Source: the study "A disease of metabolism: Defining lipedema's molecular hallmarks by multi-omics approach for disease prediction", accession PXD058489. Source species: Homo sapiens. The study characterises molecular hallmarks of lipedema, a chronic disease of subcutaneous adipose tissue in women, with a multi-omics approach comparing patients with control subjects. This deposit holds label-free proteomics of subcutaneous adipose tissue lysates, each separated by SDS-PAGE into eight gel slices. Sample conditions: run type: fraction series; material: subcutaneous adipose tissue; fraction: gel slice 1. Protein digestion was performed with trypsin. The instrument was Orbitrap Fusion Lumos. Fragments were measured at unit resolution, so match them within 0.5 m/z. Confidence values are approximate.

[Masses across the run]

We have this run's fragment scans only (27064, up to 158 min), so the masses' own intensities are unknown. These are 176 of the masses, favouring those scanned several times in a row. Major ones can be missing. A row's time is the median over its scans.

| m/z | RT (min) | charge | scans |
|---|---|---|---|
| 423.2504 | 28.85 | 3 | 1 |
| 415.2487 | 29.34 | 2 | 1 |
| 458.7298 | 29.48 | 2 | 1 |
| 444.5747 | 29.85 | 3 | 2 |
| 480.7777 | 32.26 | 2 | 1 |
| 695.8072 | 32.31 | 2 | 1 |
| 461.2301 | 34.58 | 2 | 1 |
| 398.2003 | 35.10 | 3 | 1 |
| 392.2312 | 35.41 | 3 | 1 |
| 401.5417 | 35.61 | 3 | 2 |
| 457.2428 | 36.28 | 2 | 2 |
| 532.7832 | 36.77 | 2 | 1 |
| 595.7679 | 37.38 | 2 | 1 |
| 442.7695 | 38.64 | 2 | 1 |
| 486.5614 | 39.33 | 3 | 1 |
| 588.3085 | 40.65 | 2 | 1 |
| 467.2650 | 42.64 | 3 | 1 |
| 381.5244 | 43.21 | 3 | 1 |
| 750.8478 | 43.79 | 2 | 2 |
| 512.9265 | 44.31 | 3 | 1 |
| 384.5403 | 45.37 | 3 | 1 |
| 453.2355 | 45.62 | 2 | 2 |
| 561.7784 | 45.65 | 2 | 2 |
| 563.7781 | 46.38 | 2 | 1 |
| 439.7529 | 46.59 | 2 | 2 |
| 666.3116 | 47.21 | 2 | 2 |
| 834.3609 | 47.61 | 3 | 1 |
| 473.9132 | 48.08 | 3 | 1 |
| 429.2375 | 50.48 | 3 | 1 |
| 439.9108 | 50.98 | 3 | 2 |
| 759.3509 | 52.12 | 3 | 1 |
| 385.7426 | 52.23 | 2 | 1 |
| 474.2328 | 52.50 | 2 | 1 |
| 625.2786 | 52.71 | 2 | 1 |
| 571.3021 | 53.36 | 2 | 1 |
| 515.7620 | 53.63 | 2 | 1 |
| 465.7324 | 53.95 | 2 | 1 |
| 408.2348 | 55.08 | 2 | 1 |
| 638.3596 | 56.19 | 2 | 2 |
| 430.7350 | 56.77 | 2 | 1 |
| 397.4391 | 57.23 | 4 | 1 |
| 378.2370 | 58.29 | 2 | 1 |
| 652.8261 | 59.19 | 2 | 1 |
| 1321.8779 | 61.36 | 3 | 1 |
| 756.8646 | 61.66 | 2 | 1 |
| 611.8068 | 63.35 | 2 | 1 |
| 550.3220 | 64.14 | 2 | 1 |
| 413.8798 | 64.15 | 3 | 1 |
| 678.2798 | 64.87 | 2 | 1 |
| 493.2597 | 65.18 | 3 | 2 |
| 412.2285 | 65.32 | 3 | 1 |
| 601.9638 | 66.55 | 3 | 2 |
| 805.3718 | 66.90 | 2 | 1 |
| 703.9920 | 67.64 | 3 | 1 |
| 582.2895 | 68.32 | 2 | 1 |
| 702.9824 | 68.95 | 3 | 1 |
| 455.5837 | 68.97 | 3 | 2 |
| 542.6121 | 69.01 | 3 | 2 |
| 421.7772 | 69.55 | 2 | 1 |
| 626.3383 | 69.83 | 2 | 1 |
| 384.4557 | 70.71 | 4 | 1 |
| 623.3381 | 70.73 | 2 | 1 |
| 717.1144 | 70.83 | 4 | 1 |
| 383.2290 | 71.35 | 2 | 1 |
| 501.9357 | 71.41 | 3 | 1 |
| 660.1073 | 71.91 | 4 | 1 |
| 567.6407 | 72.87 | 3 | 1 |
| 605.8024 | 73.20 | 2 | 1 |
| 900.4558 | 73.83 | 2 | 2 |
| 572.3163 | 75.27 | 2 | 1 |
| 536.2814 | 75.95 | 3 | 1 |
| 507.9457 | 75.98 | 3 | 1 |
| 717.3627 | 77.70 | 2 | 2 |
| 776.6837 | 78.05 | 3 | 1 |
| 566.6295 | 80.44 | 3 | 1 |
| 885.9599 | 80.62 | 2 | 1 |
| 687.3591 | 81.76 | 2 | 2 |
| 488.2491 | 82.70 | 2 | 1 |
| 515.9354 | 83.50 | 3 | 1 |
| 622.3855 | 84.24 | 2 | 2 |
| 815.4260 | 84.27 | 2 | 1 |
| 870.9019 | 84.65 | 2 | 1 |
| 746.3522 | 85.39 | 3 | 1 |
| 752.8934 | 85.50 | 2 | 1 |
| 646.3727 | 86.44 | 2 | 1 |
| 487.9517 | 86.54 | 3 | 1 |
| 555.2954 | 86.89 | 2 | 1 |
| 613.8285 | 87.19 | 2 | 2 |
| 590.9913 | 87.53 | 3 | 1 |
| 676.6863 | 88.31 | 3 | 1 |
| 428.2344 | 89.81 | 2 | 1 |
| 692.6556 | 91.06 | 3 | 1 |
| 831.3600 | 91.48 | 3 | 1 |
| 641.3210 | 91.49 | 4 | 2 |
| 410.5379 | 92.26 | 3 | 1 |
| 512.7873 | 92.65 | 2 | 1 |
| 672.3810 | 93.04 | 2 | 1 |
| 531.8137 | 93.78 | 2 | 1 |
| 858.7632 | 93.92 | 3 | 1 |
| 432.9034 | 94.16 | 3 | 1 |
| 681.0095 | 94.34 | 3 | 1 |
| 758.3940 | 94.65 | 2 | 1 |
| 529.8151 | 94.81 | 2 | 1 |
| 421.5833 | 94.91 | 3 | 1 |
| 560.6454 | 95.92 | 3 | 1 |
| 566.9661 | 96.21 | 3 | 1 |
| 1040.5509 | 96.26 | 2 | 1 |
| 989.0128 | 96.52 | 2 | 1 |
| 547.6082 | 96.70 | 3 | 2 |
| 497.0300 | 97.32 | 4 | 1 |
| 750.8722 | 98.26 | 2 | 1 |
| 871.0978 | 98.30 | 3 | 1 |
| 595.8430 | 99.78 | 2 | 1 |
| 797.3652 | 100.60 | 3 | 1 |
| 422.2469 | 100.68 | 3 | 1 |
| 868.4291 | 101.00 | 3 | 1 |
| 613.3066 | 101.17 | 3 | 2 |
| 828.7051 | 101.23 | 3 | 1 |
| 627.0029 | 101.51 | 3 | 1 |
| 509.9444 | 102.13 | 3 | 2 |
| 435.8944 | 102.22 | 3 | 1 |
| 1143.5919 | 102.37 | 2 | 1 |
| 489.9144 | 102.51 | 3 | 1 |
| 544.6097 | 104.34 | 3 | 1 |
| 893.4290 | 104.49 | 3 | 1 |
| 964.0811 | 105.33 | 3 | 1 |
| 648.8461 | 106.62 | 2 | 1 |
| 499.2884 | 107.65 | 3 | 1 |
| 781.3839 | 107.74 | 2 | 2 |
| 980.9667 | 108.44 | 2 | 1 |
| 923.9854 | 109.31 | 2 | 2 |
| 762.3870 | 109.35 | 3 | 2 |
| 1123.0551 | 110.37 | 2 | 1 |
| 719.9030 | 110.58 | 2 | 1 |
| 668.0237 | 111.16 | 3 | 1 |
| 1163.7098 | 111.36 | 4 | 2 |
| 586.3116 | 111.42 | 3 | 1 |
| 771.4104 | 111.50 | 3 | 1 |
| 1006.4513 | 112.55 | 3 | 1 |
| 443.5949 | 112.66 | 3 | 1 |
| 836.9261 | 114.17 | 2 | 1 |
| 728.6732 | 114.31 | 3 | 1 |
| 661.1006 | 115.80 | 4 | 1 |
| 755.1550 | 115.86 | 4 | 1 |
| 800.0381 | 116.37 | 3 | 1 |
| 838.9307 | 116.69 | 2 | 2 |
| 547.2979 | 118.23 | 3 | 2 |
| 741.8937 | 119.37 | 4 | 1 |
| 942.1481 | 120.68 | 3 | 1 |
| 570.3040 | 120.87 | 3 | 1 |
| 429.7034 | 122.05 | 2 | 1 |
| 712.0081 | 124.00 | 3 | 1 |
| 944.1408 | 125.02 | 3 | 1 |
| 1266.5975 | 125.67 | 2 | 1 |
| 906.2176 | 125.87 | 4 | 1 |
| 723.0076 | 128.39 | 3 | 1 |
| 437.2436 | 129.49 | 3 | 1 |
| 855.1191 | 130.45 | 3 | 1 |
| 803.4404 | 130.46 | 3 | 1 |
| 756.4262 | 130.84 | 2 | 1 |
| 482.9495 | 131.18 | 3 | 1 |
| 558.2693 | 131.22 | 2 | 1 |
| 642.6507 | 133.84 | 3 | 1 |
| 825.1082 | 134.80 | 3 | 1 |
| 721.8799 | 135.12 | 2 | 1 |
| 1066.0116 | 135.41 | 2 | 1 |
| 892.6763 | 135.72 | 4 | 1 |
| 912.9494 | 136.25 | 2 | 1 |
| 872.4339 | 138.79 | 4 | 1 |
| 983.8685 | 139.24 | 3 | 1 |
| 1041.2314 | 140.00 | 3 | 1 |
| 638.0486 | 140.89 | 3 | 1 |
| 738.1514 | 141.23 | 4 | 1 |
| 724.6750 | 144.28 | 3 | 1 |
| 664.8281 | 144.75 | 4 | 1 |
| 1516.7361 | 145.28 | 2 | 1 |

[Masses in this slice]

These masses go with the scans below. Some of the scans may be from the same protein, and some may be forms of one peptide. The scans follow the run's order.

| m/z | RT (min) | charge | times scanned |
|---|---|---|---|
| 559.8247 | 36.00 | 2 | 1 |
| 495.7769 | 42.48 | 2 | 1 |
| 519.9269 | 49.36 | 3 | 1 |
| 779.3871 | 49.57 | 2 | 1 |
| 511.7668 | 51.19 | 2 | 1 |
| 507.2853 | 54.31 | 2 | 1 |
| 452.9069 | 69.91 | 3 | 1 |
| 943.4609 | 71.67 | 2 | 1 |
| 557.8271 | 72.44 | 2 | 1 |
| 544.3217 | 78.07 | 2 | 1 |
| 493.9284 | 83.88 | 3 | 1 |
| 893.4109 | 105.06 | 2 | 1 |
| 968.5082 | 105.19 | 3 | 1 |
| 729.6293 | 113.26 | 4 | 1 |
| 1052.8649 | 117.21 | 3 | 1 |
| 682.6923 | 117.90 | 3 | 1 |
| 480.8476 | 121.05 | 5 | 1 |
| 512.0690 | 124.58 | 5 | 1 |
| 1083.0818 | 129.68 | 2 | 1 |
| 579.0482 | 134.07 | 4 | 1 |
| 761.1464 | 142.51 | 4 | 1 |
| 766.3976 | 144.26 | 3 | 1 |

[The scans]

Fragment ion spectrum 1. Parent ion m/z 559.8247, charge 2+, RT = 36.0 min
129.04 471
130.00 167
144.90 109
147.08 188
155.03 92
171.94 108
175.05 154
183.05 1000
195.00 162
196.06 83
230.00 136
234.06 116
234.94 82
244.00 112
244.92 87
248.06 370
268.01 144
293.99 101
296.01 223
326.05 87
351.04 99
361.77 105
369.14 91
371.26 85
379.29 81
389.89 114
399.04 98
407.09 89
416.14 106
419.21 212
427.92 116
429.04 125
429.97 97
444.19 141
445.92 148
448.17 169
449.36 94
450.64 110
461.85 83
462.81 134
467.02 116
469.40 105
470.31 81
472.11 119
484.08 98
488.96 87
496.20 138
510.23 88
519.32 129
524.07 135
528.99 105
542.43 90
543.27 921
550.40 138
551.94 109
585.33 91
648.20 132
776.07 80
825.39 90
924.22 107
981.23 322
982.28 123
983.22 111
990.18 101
Fragment assignments:
* 147.08 = y1
* 234.06 = y2
* 648.20 = y6
* 230.00 = b2
* 129.04 = y1-H2O
* 326.05 = b3-NH3
Proposed sequence: KTLKDDLASK
Probability: 90%
Could also be: none found

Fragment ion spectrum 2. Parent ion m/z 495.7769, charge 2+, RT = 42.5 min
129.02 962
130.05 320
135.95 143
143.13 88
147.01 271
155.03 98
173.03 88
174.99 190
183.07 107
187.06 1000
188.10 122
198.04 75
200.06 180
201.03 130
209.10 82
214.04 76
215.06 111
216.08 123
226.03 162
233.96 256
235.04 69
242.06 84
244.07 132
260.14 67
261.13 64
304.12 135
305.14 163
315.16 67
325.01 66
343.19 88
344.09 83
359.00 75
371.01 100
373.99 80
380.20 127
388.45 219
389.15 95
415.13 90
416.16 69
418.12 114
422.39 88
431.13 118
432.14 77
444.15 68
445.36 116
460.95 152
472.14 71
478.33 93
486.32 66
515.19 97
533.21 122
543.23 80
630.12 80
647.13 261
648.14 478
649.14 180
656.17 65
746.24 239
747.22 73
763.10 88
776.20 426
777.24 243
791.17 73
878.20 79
Compared with scan 1, the neutral mass is about 128.10 Da lighter. Shared peaks include that scan's y1, y2 and y6.
Fragment assignments:
* 147.01 = y1
* 233.96 = y2
* 305.14 = y3
* 418.12 = y4
* 533.21 = y5
* 648.14 = y6
* 776.20 = y7
* 445.36 = y8 2+
* 215.06 = b2
* 343.19 = b3
* 129.02 = y1-H2O
* 216.08 = y2-H2O
* 515.19 = y5-H2O
* 630.12 = y6-H2O
* 198.04 = b2-NH3
* 325.01 = b3-H2O
* 187.06 = a2
* 315.16 = a3
* 649.14 = y6 isotope
* 777.24 = y7 isotope
Proposed sequence: TLKDDLASK
Probability: 99%
Could also be: none found

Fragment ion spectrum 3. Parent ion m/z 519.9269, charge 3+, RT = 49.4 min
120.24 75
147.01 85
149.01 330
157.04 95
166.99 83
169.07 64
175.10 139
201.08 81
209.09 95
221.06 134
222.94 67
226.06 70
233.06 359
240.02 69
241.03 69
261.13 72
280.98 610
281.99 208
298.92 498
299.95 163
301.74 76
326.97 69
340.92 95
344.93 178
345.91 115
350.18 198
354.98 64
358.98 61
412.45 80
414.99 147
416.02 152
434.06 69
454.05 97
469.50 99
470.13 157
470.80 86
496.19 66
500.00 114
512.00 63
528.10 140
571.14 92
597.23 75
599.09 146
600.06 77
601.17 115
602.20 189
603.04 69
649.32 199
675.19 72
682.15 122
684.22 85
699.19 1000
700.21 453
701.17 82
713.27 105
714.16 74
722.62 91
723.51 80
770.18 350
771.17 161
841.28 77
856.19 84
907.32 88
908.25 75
Fragment assignments:
* 175.10 = y1
* 434.06 = y4
* 602.20 = y6
* 301.74 = y6 2+
* 699.19 = y7
* 350.18 = y7 2+
* 770.18 = y8
* 907.32 = y9
* 454.05 = y9 2+
* 722.62 = y14 2+
* 261.13 = b2
* 157.04 = y1-H2O
* 416.02 = y4-H2O
* 841.28 = b8-H2O
* 233.06 = a2
* 603.04 = y6 isotope
* 700.21 = y7 isotope
* 771.17 = y8 isotope
Proposed sequence: IFSSSEHAPPAATSR
Probability: 99%
Could also be: none found

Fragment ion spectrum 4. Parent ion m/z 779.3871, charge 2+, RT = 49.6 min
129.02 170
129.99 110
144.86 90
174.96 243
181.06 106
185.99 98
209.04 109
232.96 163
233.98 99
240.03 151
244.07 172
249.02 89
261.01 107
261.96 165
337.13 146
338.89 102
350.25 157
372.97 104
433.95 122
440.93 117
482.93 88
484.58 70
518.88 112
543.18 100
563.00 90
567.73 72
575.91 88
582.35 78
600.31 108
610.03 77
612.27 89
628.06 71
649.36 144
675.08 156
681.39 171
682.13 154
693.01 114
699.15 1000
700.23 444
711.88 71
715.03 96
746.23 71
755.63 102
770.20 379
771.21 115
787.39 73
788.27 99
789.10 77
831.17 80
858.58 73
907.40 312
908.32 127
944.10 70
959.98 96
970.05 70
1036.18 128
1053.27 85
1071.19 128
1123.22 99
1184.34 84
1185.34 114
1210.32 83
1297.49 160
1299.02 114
Same neutral mass as scan 3, in a different charge state and at about the same time. Shared peaks include that scan's b2, y1, y4, y7, y7 2+ and y9.
Fragment assignments:
* 174.96 = y1
* 261.96 = y2
* 433.95 = y4
* 699.15 = y7
* 350.25 = y7 2+
* 907.40 = y9
* 1036.18 = y10
* 518.88 = y10 2+
* 1123.22 = y11
* 1210.32 = y12
* 1297.49 = y13
* 649.36 = y13 2+
* 261.01 = b2
* 788.27 = b7
* 1053.27 = b10
* 682.13 = y7-NH3
* 232.96 = a2
* 700.23 = y7 isotope
* 908.32 = y9 isotope
Proposed sequence: IFSSSEHAPPAATSR
Probability: 99%
Could also be: none found

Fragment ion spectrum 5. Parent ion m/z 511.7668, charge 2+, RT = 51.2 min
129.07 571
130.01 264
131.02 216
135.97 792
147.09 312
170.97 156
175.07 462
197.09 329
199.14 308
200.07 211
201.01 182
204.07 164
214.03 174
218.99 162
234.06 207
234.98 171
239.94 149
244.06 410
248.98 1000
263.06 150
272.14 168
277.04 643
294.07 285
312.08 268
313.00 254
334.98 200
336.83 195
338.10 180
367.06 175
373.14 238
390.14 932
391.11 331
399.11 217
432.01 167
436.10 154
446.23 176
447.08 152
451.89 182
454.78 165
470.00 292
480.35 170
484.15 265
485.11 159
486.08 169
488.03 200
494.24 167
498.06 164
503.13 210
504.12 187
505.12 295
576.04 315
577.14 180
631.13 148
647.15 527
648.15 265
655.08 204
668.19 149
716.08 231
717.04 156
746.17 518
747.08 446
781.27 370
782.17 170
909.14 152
Fragment assignments:
* 175.07 = y1
* 746.17 = y6
* 277.04 = b2
* 248.98 = a2
* 373.14 = y3-H2O or b3-H2O
* 391.11 = y3 or b3
Proposed sequence: EFNKLSER
Probability: 95%
Could also be: none found

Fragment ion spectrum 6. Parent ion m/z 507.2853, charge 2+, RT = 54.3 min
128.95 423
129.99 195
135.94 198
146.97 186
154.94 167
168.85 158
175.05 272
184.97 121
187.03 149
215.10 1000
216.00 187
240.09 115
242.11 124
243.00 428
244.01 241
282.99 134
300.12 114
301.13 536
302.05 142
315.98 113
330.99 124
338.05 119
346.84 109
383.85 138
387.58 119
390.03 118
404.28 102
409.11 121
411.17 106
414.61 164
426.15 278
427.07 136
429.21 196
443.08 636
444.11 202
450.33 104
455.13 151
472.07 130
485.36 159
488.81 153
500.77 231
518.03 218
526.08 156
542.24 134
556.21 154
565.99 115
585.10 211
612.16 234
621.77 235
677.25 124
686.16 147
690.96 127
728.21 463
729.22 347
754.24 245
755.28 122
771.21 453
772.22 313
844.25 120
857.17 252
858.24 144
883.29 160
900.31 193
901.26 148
Fragment assignments:
* 146.97 = y1
* 301.13 = y3
* 472.07 = y4
* 585.10 = y5
* 771.21 = y7
* 900.31 = y8
* 243.00 = b2
* 300.12 = b3
* 429.21 = b4
* 542.24 = b5
* 128.95 = y1-H2O
* 455.13 = y4-NH3
* 215.10 = a2
* 282.99 = y3-H2O or b3-NH3
Proposed sequence: LEGELK(carb)GPK
Probability: 90%
Could also be: none found

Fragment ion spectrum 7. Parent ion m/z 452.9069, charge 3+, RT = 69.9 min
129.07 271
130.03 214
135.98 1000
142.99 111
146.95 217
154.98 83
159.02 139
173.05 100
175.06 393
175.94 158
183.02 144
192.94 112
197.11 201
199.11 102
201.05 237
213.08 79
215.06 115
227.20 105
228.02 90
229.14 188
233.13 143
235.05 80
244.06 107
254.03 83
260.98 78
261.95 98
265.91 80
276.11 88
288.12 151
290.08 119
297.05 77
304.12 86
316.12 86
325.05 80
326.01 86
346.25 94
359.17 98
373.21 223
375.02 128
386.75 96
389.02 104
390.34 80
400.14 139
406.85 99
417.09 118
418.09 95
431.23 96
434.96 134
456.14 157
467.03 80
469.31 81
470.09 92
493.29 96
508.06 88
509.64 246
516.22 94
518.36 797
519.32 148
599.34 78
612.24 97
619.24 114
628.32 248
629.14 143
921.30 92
Fragment assignments:
* 175.06 = y1
* 288.12 = y2
* 359.17 = y3
* 456.14 = y4
* 619.24 = y5
* 470.09 = y7 2+
* 518.36 = y8 2+
* 628.32 = y10 2+
* 159.02 = b2
* 304.12 = b3-H2O
* 135.98 = immonium Y
Proposed sequence: TGYPYRYPALR
Probability: 99%
Could also be: none found

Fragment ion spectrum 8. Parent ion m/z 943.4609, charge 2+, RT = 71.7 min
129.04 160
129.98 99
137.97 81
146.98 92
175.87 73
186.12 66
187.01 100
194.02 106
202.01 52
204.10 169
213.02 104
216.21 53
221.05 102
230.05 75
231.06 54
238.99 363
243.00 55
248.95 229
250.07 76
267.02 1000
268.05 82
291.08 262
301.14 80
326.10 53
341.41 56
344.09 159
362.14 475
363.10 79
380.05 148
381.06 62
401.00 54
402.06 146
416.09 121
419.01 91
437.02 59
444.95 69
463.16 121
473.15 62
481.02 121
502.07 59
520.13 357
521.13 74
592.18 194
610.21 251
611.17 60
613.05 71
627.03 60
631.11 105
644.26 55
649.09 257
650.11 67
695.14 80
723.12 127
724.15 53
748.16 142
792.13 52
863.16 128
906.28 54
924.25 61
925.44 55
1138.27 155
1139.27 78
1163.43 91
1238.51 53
Fragment assignments:
* 146.98 = y1
* 204.10 = y2
* 291.08 = y3
* 419.01 = y4
* 520.13 = y5
* 649.09 = y6
* 748.16 = y7
* 863.16 = y8
* 1163.43 = y11
* 267.02 = b2
* 380.05 = b3
* 481.02 = b4
* 610.21 = b5
* 723.12 = b6
* 924.25 = b8
* 1138.27 = b10
* 129.04 = y1-H2O
* 187.01 = y2-NH3
* 401.00 = y4-H2O
* 402.06 = y4-NH3
* 502.07 = y5-H2O
* 631.11 = y6-H2O
* 248.95 = b2-H2O
* 362.14 = b3-H2O
* 463.16 = b4-H2O
* 592.18 = b5-H2O
* 792.13 = b7-H2O
* 906.28 = b8-H2O
* 238.99 = a2
* 695.14 = a6
* 363.10 = b3-H2O isotope
* 521.13 = y5 isotope
* 611.17 = b5 isotope
* 650.11 = y6 isotope
* 724.15 = b6 isotope
* 1139.27 = b10 isotope
Proposed sequence: HELTEISNVDVETQSGK
Probability: 99%
Could also be: none found

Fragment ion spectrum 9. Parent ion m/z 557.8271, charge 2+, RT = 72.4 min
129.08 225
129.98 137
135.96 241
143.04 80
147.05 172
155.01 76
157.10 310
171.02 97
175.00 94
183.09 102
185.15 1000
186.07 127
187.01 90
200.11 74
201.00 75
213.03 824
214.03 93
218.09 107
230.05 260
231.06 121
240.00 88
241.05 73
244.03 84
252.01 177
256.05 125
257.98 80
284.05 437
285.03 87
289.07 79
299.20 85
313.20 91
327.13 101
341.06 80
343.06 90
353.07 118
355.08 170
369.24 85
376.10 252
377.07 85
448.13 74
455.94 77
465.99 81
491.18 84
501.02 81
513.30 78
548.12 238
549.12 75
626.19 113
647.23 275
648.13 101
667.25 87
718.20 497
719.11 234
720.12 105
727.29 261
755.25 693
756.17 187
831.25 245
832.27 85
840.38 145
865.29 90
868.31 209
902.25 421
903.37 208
Fragment assignments:
* 147.05 = y1
* 218.09 = y2
* 289.07 = y3
* 376.10 = y4
* 491.18 = y5
* 548.12 = y6
* 647.23 = y7
* 718.20 = y8
* 831.25 = y9
* 902.25 = y10
* 213.03 = b2
* 284.05 = b3
* 200.11 = y2-H2O
* 201.00 = y2-NH3
* 185.15 = a2
* 256.05 = a3
* 369.24 = a4
* 377.07 = y4 isotope
* 549.12 = y6 isotope
* 648.13 = y7 isotope
* 719.11 = y8 isotope
* 832.27 = y9 isotope
* 903.37 = y10 isotope
Proposed sequence: IVAIAVGDSAAK
Probability: 99%
Could also be: none found

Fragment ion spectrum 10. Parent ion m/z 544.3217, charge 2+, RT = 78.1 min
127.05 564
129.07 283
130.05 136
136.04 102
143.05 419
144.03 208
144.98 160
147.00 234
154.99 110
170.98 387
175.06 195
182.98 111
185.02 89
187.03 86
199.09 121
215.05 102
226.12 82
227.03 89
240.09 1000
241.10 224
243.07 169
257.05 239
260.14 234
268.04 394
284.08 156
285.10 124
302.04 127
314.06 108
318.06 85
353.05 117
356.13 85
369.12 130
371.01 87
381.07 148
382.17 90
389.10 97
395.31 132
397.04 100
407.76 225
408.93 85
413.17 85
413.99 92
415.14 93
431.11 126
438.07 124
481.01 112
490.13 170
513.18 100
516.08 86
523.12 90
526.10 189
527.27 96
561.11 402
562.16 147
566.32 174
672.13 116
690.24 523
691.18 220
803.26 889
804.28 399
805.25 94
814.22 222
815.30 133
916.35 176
Fragment assignments:
* 175.06 = y1
* 690.24 = y5
* 804.28 = y6
* 170.98 = b2
* 284.08 = b3
* 561.11 = b5
* 814.22 = b7
* 257.05 = y2-NH3
* 413.17 = y3-NH3
* 381.07 = b4-NH3
* 143.05 = a2
* 136.04 = immonium Y
* 562.16 = b5 isotope
* 691.18 = y5 isotope
* 805.25 = y6 isotope
* 815.30 = b7 isotope
Proposed sequence: GLLNYPRVR
Probability: 98%
Could also be: none found

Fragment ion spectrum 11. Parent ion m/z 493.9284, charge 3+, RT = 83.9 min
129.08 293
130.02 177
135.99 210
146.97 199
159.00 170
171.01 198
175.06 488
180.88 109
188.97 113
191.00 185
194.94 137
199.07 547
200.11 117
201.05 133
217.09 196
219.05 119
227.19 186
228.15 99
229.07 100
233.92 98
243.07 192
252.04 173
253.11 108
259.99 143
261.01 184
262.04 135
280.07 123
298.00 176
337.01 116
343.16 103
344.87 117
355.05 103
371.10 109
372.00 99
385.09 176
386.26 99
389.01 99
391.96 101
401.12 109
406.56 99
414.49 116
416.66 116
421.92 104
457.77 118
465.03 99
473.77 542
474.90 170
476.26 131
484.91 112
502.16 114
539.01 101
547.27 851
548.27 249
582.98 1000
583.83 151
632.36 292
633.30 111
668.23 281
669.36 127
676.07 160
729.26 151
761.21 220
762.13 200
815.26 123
Fragment assignments:
* 175.06 = y1
* 385.09 = y3
* 343.16 = y6 2+
* 416.66 = y7 2+
* 473.77 = y8 2+
* 547.27 = y9 2+
* 582.98 = y10 2+
* 632.36 = y11 2+
* 676.07 = y12 2+
* 217.09 = b2
* 199.07 = b2-H2O
* 188.97 = a2
Proposed sequence: ESVAFNFGSRPLR
Probability: 99%
Could also be: none found

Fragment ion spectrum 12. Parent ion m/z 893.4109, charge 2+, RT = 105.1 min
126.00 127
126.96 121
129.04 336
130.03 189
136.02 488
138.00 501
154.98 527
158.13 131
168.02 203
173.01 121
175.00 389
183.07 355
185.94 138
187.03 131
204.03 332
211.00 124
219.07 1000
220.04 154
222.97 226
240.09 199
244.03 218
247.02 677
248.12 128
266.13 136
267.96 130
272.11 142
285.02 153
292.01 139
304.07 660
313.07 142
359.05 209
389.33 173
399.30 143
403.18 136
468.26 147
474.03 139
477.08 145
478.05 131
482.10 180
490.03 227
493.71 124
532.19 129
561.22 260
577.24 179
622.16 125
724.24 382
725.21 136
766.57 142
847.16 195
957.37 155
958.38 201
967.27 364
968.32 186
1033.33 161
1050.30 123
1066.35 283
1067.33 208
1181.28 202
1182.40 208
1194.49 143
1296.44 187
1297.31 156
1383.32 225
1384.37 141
Fragment assignments:
* 175.00 = y1
* 359.05 = y3
* 561.22 = y5
* 724.24 = y6
* 967.27 = y8
* 1066.35 = y9
* 1181.28 = y10
* 1383.32 = y12
* 247.02 = b2
* 304.07 = b3
* 403.18 = b4
* 219.07 = a2
* 490.03 = b5 or y4
* 1296.44 = y11 or b12
* 136.02 = immonium Y
* 725.21 = y6 isotope
* 968.32 = y8 isotope
* 1067.33 = y9 isotope
* 1384.37 = y12 isotope
Proposed sequence: M(ox)VGVSDDVNEYAMALR
Probability: 99%
Could also be: none found

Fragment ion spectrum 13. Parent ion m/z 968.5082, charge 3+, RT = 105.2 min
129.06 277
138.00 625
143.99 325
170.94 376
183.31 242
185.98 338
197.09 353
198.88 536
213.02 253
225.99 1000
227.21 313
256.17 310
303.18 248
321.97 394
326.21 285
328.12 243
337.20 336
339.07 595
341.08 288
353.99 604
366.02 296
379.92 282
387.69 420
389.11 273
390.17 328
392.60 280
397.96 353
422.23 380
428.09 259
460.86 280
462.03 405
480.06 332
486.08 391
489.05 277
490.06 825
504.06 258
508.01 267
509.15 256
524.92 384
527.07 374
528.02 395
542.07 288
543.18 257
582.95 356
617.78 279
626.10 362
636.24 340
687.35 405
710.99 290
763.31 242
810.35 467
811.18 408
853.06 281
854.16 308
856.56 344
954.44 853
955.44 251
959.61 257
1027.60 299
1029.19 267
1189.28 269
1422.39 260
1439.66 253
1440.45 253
Fragment assignments:
* 303.18 = y3
* 390.17 = y4
* 527.07 = y5
* 626.10 = y6
* 954.44 = y9
* 1439.66 = y14
* 617.78 = y18 3+
* 225.99 = b2
* 339.07 = b3
* 341.08 = b7 2+
* 1189.28 = b23 2+
* 853.06 = y17-H2O 2+
* 955.44 = y9 isotope
Proposed sequence: QPIPASSM(ox)PQQIGIPTSSLTQVVHSAGR
Probability: 90%
Could also be: none found

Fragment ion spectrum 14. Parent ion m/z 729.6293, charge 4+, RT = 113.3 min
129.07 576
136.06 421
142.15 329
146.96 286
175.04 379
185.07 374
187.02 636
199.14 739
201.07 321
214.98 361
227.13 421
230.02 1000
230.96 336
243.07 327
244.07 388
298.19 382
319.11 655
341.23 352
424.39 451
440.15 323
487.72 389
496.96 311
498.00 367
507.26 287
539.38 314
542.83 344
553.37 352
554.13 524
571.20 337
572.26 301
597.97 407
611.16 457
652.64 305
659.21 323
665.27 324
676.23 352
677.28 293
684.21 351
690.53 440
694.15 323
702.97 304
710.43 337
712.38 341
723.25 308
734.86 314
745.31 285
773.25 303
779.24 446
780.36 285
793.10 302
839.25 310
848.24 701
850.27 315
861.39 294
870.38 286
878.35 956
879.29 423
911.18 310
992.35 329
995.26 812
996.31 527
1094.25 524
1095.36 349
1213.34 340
Fragment assignments:
* 175.04 = y1
* 319.11 = y3
* 676.23 = y6
* 848.24 = y8
* 995.26 = y9
* 1094.25 = y10
* 839.25 = y16 2+
* 214.98 = b2
* 911.18 = b18 2+
* 187.02 = a2
* 996.31 = y9 isotope
* 1095.36 = y10 isotope
Proposed sequence: LTSDATVHSIVIQDGGLLVFGDNKDGSR selected as M+1
Probability: 90%
Could also be: none found

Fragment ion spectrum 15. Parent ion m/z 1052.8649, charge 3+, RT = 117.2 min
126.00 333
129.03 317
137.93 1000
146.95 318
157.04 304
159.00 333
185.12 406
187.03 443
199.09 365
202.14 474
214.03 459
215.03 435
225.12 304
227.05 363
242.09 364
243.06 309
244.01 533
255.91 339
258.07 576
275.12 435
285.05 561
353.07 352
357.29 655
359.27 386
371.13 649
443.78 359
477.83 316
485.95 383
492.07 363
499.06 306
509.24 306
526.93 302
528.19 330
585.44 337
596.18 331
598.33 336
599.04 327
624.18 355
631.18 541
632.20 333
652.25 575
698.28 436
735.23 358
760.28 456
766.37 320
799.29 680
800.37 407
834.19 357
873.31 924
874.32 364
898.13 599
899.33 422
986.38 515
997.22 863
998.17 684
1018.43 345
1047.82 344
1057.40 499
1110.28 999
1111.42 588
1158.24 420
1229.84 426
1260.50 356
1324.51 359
Fragment assignments:
* 146.95 = y1
* 275.12 = y2
* 631.18 = y5
* 760.28 = y6
* 873.31 = y7
* 986.38 = y8
* 1057.40 = y9
* 1158.24 = y10
* 214.03 = b2
* 652.25 = b6
* 799.29 = b7
* 1324.51 = b12
* 800.37 = b7 isotope
* 874.32 = y7 isotope
Proposed sequence: VNSLTHM(ox)VVIVDENSGESATAILEDQLQK
Probability: 99%
Could also be: none found

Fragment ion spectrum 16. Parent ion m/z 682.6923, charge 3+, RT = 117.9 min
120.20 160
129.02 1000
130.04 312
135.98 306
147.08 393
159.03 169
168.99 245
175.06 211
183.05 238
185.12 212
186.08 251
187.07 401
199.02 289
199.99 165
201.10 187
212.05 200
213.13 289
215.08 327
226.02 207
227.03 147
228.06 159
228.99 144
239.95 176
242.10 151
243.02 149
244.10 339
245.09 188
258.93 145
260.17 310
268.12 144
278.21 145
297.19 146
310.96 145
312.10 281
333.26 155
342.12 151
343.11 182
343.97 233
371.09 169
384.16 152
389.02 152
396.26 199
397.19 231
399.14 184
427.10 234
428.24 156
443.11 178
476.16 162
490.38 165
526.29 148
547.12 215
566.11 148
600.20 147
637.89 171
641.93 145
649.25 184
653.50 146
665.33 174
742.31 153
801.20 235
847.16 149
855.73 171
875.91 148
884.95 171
Fragment assignments:
* 147.08 = y1
* 526.29 = y10 2+
* 187.07 = b3 2+
* 260.17 = b4 2+
* 129.02 = y1-H2O
* 649.25 = b5-NH3
* 226.02 = b2-H2O or y2-H2O
* 244.10 = y2 or b2
* 120.20 = immonium F
Proposed sequence: DKKFM(ox)TLDPVSQDALPPK
Probability: 60%
Could also be: none found

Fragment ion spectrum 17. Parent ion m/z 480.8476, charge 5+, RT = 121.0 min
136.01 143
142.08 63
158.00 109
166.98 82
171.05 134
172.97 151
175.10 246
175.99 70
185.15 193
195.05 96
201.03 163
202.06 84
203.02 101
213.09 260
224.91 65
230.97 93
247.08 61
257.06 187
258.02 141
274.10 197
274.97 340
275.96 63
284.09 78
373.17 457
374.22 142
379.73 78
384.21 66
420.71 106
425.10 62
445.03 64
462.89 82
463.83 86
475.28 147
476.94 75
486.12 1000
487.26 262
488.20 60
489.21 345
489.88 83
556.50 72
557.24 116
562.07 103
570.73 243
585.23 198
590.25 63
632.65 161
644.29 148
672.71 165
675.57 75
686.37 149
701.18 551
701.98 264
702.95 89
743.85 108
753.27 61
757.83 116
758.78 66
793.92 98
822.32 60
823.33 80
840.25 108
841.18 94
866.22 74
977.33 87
Fragment assignments:
* 175.10 = y1
* 274.10 = y2
* 373.17 = y3
* 486.12 = y4
* 585.23 = y5
* 686.37 = y6
* 557.24 = y11 2+
* 274.97 = b2
* 476.94 = b4
* 590.25 = b5
* 753.27 = b6
* 840.25 = b7
* 420.71 = b7 2+
* 977.33 = b8
* 489.21 = b8 2+
* 570.73 = b9 2+
* 644.29 = b10 2+
* 672.71 = b11 2+
* 701.18 = b12 2+
* 757.83 = b13 2+
* 158.00 = y1-NH3
* 822.32 = b7-H2O
* 247.08 = a2
* 257.06 = b2-H2O or y2-NH3
* 136.01 = immonium Y
* 374.22 = y3 isotope
* 487.26 = y4 isotope
Proposed sequence: HHSDLYSHYFGGLAETVLVVR
Probability: 99%
Could also be: none found

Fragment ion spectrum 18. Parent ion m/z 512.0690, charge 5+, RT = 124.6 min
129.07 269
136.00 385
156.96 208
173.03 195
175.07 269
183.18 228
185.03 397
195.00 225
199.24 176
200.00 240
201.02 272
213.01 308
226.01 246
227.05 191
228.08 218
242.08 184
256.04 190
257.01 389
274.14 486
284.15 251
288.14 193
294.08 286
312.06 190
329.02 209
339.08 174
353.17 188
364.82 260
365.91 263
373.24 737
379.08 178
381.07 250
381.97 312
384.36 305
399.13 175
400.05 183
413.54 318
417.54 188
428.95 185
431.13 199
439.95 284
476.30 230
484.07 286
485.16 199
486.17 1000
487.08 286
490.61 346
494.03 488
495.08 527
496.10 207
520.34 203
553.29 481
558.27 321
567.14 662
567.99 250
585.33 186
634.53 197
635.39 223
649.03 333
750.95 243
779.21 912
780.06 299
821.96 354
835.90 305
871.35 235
Relative to scan 17, this peptide measures about 156.11 Da heavier. Recurring here: that scan's y1, y2, y3, y4 and y5. Moved by the same mass, divided by the ion's charge: that scan's b2 to 431.13 (b3 here), b9 2+ to 649.03 (b10 2+ here), b11 2+ to 750.95 (b12 2+ here), b12 2+ to 779.21 (b13 2+ here), b13 2+ to 835.90 (b14 2+ here).
Fragment assignments:
* 175.07 = y1
* 274.14 = y2
* 373.24 = y3
* 486.17 = y4
* 585.33 = y5
* 294.08 = b2
* 431.13 = b3
* 649.03 = b10 2+
* 750.95 = b12 2+
* 779.21 = b13 2+
* 835.90 = b14 2+
* 871.35 = b15 2+
* 256.04 = y2-H2O
* 129.07 = a1
* 136.00 = immonium Y
* 487.08 = y4 isotope
Proposed sequence: RHHSDLYSHYFGGLAETVLVVR
Probability: 99%
Could also be: none found

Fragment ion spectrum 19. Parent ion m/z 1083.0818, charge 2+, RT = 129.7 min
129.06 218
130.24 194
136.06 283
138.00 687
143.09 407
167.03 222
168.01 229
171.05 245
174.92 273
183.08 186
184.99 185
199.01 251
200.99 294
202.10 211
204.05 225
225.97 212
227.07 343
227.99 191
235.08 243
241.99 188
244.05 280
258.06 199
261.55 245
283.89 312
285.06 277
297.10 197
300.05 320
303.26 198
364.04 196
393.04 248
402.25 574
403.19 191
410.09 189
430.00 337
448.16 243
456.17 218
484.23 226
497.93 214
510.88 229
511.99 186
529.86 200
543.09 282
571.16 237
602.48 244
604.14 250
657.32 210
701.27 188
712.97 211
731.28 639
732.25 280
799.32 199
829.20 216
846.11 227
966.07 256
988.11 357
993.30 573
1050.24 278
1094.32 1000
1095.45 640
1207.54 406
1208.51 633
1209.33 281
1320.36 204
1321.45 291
Fragment assignments: none
Proposed sequence: none found

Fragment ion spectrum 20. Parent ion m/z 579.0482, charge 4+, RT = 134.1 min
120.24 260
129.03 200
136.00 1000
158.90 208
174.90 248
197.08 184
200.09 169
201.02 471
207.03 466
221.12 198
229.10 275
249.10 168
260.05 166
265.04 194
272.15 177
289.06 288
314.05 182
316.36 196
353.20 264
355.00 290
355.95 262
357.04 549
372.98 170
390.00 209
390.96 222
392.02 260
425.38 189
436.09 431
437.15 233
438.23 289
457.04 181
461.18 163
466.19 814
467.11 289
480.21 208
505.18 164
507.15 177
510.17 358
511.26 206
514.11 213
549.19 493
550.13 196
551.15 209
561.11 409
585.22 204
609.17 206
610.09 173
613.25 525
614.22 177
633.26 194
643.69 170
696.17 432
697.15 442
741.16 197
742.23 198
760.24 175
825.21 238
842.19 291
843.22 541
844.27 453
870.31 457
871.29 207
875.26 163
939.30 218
Fragment assignments:
* 174.90 = y1
* 289.06 = y2
* 436.09 = y3
* 549.19 = y4
* 696.17 = y5
* 939.30 = y7
* 353.20 = b3
* 466.19 = b4
* 613.25 = b5
* 870.31 = b7
* 129.03 = a1
* 438.23 = a4
* 136.00 = immonium Y
* 467.11 = b4 isotope
* 550.13 = y4 isotope
* 614.22 = b5 isotope
* 871.29 = b7 isotope
Proposed sequence: RPVLFQEYLDIDQM(ox)IFNR
Probability: 99%
Could also be: none found

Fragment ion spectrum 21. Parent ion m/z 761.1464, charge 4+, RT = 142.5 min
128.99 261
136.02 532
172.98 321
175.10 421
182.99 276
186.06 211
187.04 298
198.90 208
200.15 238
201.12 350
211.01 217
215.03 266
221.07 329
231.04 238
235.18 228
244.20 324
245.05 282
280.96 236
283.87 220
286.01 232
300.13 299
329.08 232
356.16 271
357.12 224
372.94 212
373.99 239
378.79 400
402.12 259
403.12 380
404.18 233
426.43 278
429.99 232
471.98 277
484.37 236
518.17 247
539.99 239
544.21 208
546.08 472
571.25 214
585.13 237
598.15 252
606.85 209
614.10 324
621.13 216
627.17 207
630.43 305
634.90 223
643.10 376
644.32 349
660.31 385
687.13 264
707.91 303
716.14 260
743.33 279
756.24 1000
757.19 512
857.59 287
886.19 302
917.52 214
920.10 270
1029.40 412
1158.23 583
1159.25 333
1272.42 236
Fragment assignments:
* 175.10 = y1
* 546.08 = y4
* 1029.40 = y9
* 1158.23 = y10
* 200.15 = b2
* 643.10 = b6
* 886.19 = b17 2+
* 286.01 = y2-H2O
* 182.99 = b2-NH3
* 378.79 = b7 2+ or y6 2+
* 756.24 = y6 or b7
* 1159.25 = y10 isotope
Proposed sequence: KADLNTITESSAALQNLIEGSEPILEER
Probability: 90%
Could also be: none found

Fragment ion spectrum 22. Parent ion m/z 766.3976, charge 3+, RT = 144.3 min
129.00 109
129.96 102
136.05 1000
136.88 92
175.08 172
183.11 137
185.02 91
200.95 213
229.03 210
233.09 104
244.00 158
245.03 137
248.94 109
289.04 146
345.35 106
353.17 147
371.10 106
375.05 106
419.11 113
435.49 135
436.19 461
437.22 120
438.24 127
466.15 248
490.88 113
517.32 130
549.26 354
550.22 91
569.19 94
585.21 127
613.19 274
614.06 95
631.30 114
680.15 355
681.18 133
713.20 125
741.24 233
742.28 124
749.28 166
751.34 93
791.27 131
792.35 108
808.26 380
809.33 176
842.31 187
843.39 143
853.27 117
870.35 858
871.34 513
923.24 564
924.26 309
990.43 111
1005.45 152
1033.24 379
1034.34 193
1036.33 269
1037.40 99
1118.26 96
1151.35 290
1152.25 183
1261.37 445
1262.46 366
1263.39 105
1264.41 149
Compared with scan 20, the neutral mass is about 15.99 Da lighter. Recurring here: scan 20's b3, b4, b5, b7, y1, y2, y3 and y4. Moved by the same mass: that scan's y5 to 680.15, y7 to 923.24.
Fragment assignments:
* 175.08 = y1
* 289.04 = y2
* 436.19 = y3
* 549.26 = y4
* 680.15 = y5
* 808.26 = y6
* 923.24 = y7
* 1036.33 = y8
* 1151.35 = y9
* 1264.41 = y10
* 353.17 = b3
* 466.15 = b4
* 613.19 = b5
* 741.24 = b6
* 371.10 = b6 2+
* 870.35 = b7
* 435.49 = b7 2+
* 1033.24 = b8
* 517.32 = b8 2+
* 1261.37 = b10
* 631.30 = b10 2+
* 853.27 = b7-NH3
* 129.00 = a1
* 585.21 = a5
* 842.31 = a7
* 136.05 = immonium Y
* 437.22 = y3 isotope
* 550.22 = y4 isotope
* 614.06 = b5 isotope
* 681.18 = y5 isotope
* 742.28 = b6 isotope
* 871.34 = b7 isotope
* 924.26 = y7 isotope
* 1034.34 = b8 isotope
* 1037.40 = y8 isotope
* 1152.25 = y9 isotope
* 1262.46 = b10 isotope
Proposed sequence: RPVLFQEYLDIDQMIFNR
Probability: 99%
Could also be: none found

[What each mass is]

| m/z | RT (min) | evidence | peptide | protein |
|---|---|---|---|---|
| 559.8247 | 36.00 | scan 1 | KTLKDDLASK | RNF123 |
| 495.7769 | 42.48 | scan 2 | TLKDDLASK | RNF123 |
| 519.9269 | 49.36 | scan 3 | IFSSSEHAPPAATSR | RNF123 |
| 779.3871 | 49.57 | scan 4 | IFSSSEHAPPAATSR | RNF123 |
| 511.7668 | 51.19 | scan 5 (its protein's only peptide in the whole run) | EFNKLSER | KIF15 (rests on one peptide) |
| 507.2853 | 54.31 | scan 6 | LEGELK(carb)GPK | AHNAK |
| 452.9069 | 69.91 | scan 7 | TGYPYRYPALR | ADD1 |
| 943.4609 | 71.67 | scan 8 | HELTEISNVDVETQSGK | AHNAK |
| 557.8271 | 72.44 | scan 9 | IVAIAVGDSAAK | CEMIP2 |
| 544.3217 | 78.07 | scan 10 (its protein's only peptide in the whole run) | GLLNYPRVR | MCAT (rests on one peptide) |
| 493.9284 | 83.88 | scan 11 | ESVAFNFGSRPLR | RNF123 |
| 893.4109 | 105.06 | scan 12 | M(ox)VGVSDDVNEYAMALR | RNF123 |
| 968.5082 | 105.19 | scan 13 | QPIPASSM(ox)PQQIGIPTSSLTQVVHSAGR | WNK1 |
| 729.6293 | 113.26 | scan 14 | LTSDATVHSIVIQDGGLLVFGDNKDGSR selected as M+1 | CEMIP2 |
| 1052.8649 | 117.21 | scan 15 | VNSLTHM(ox)VVIVDENSGESATAILEDQLQK | UTRN |
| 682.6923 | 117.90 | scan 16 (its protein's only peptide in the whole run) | DKKFM(ox)TLDPVSQDALPPK (uncertain) | MED17, if the peptide is right (rests on one peptide) |
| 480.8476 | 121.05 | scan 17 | HHSDLYSHYFGGLAETVLVVR | AOC3 |
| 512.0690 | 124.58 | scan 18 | RHHSDLYSHYFGGLAETVLVVR | AOC3 |
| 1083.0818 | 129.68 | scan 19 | unknown | - |
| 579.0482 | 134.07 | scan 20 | RPVLFQEYLDIDQM(ox)IFNR | AOC3 |
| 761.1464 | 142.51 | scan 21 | KADLNTITESSAALQNLIEGSEPILEER | UTRN |
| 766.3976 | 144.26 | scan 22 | RPVLFQEYLDIDQMIFNR | AOC3 |

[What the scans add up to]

- Scans 1, 2, 3, 4, 11 and 12: 5 peptides of E3 ubiquitin-protein ligase RNF123 (RNF123, Q5XPI4). These scans cover residues 42-56, 243-255, 614-623 and 769-784 of its 1314 residues.
- Scans 6 and 8: 2 peptides of Neuroblast differentiation-associated protein AHNAK (AHNAK, Q09666). These scans cover residues 187-203 and 722-730 of its 5890 residues.
- Scans 9 and 14: 2 peptides of Cell surface hyaluronidase CEMIP2 (CEMIP2, Q9UHN6). These scans cover residues 143-170 and 309-320 of its 1383 residues.
- Scans 15 and 21: 2 peptides of Utrophin (UTRN, P46939). These scans cover residues 477-505 and 1598-1625 of its 3433 residues.
- Scans 17, 18, 20 and 22: 3 peptides of Amine oxidase [copper-containing] 3 (AOC3, Q16853). These scans cover residues 169-186 and 442-463 of its 763 residues.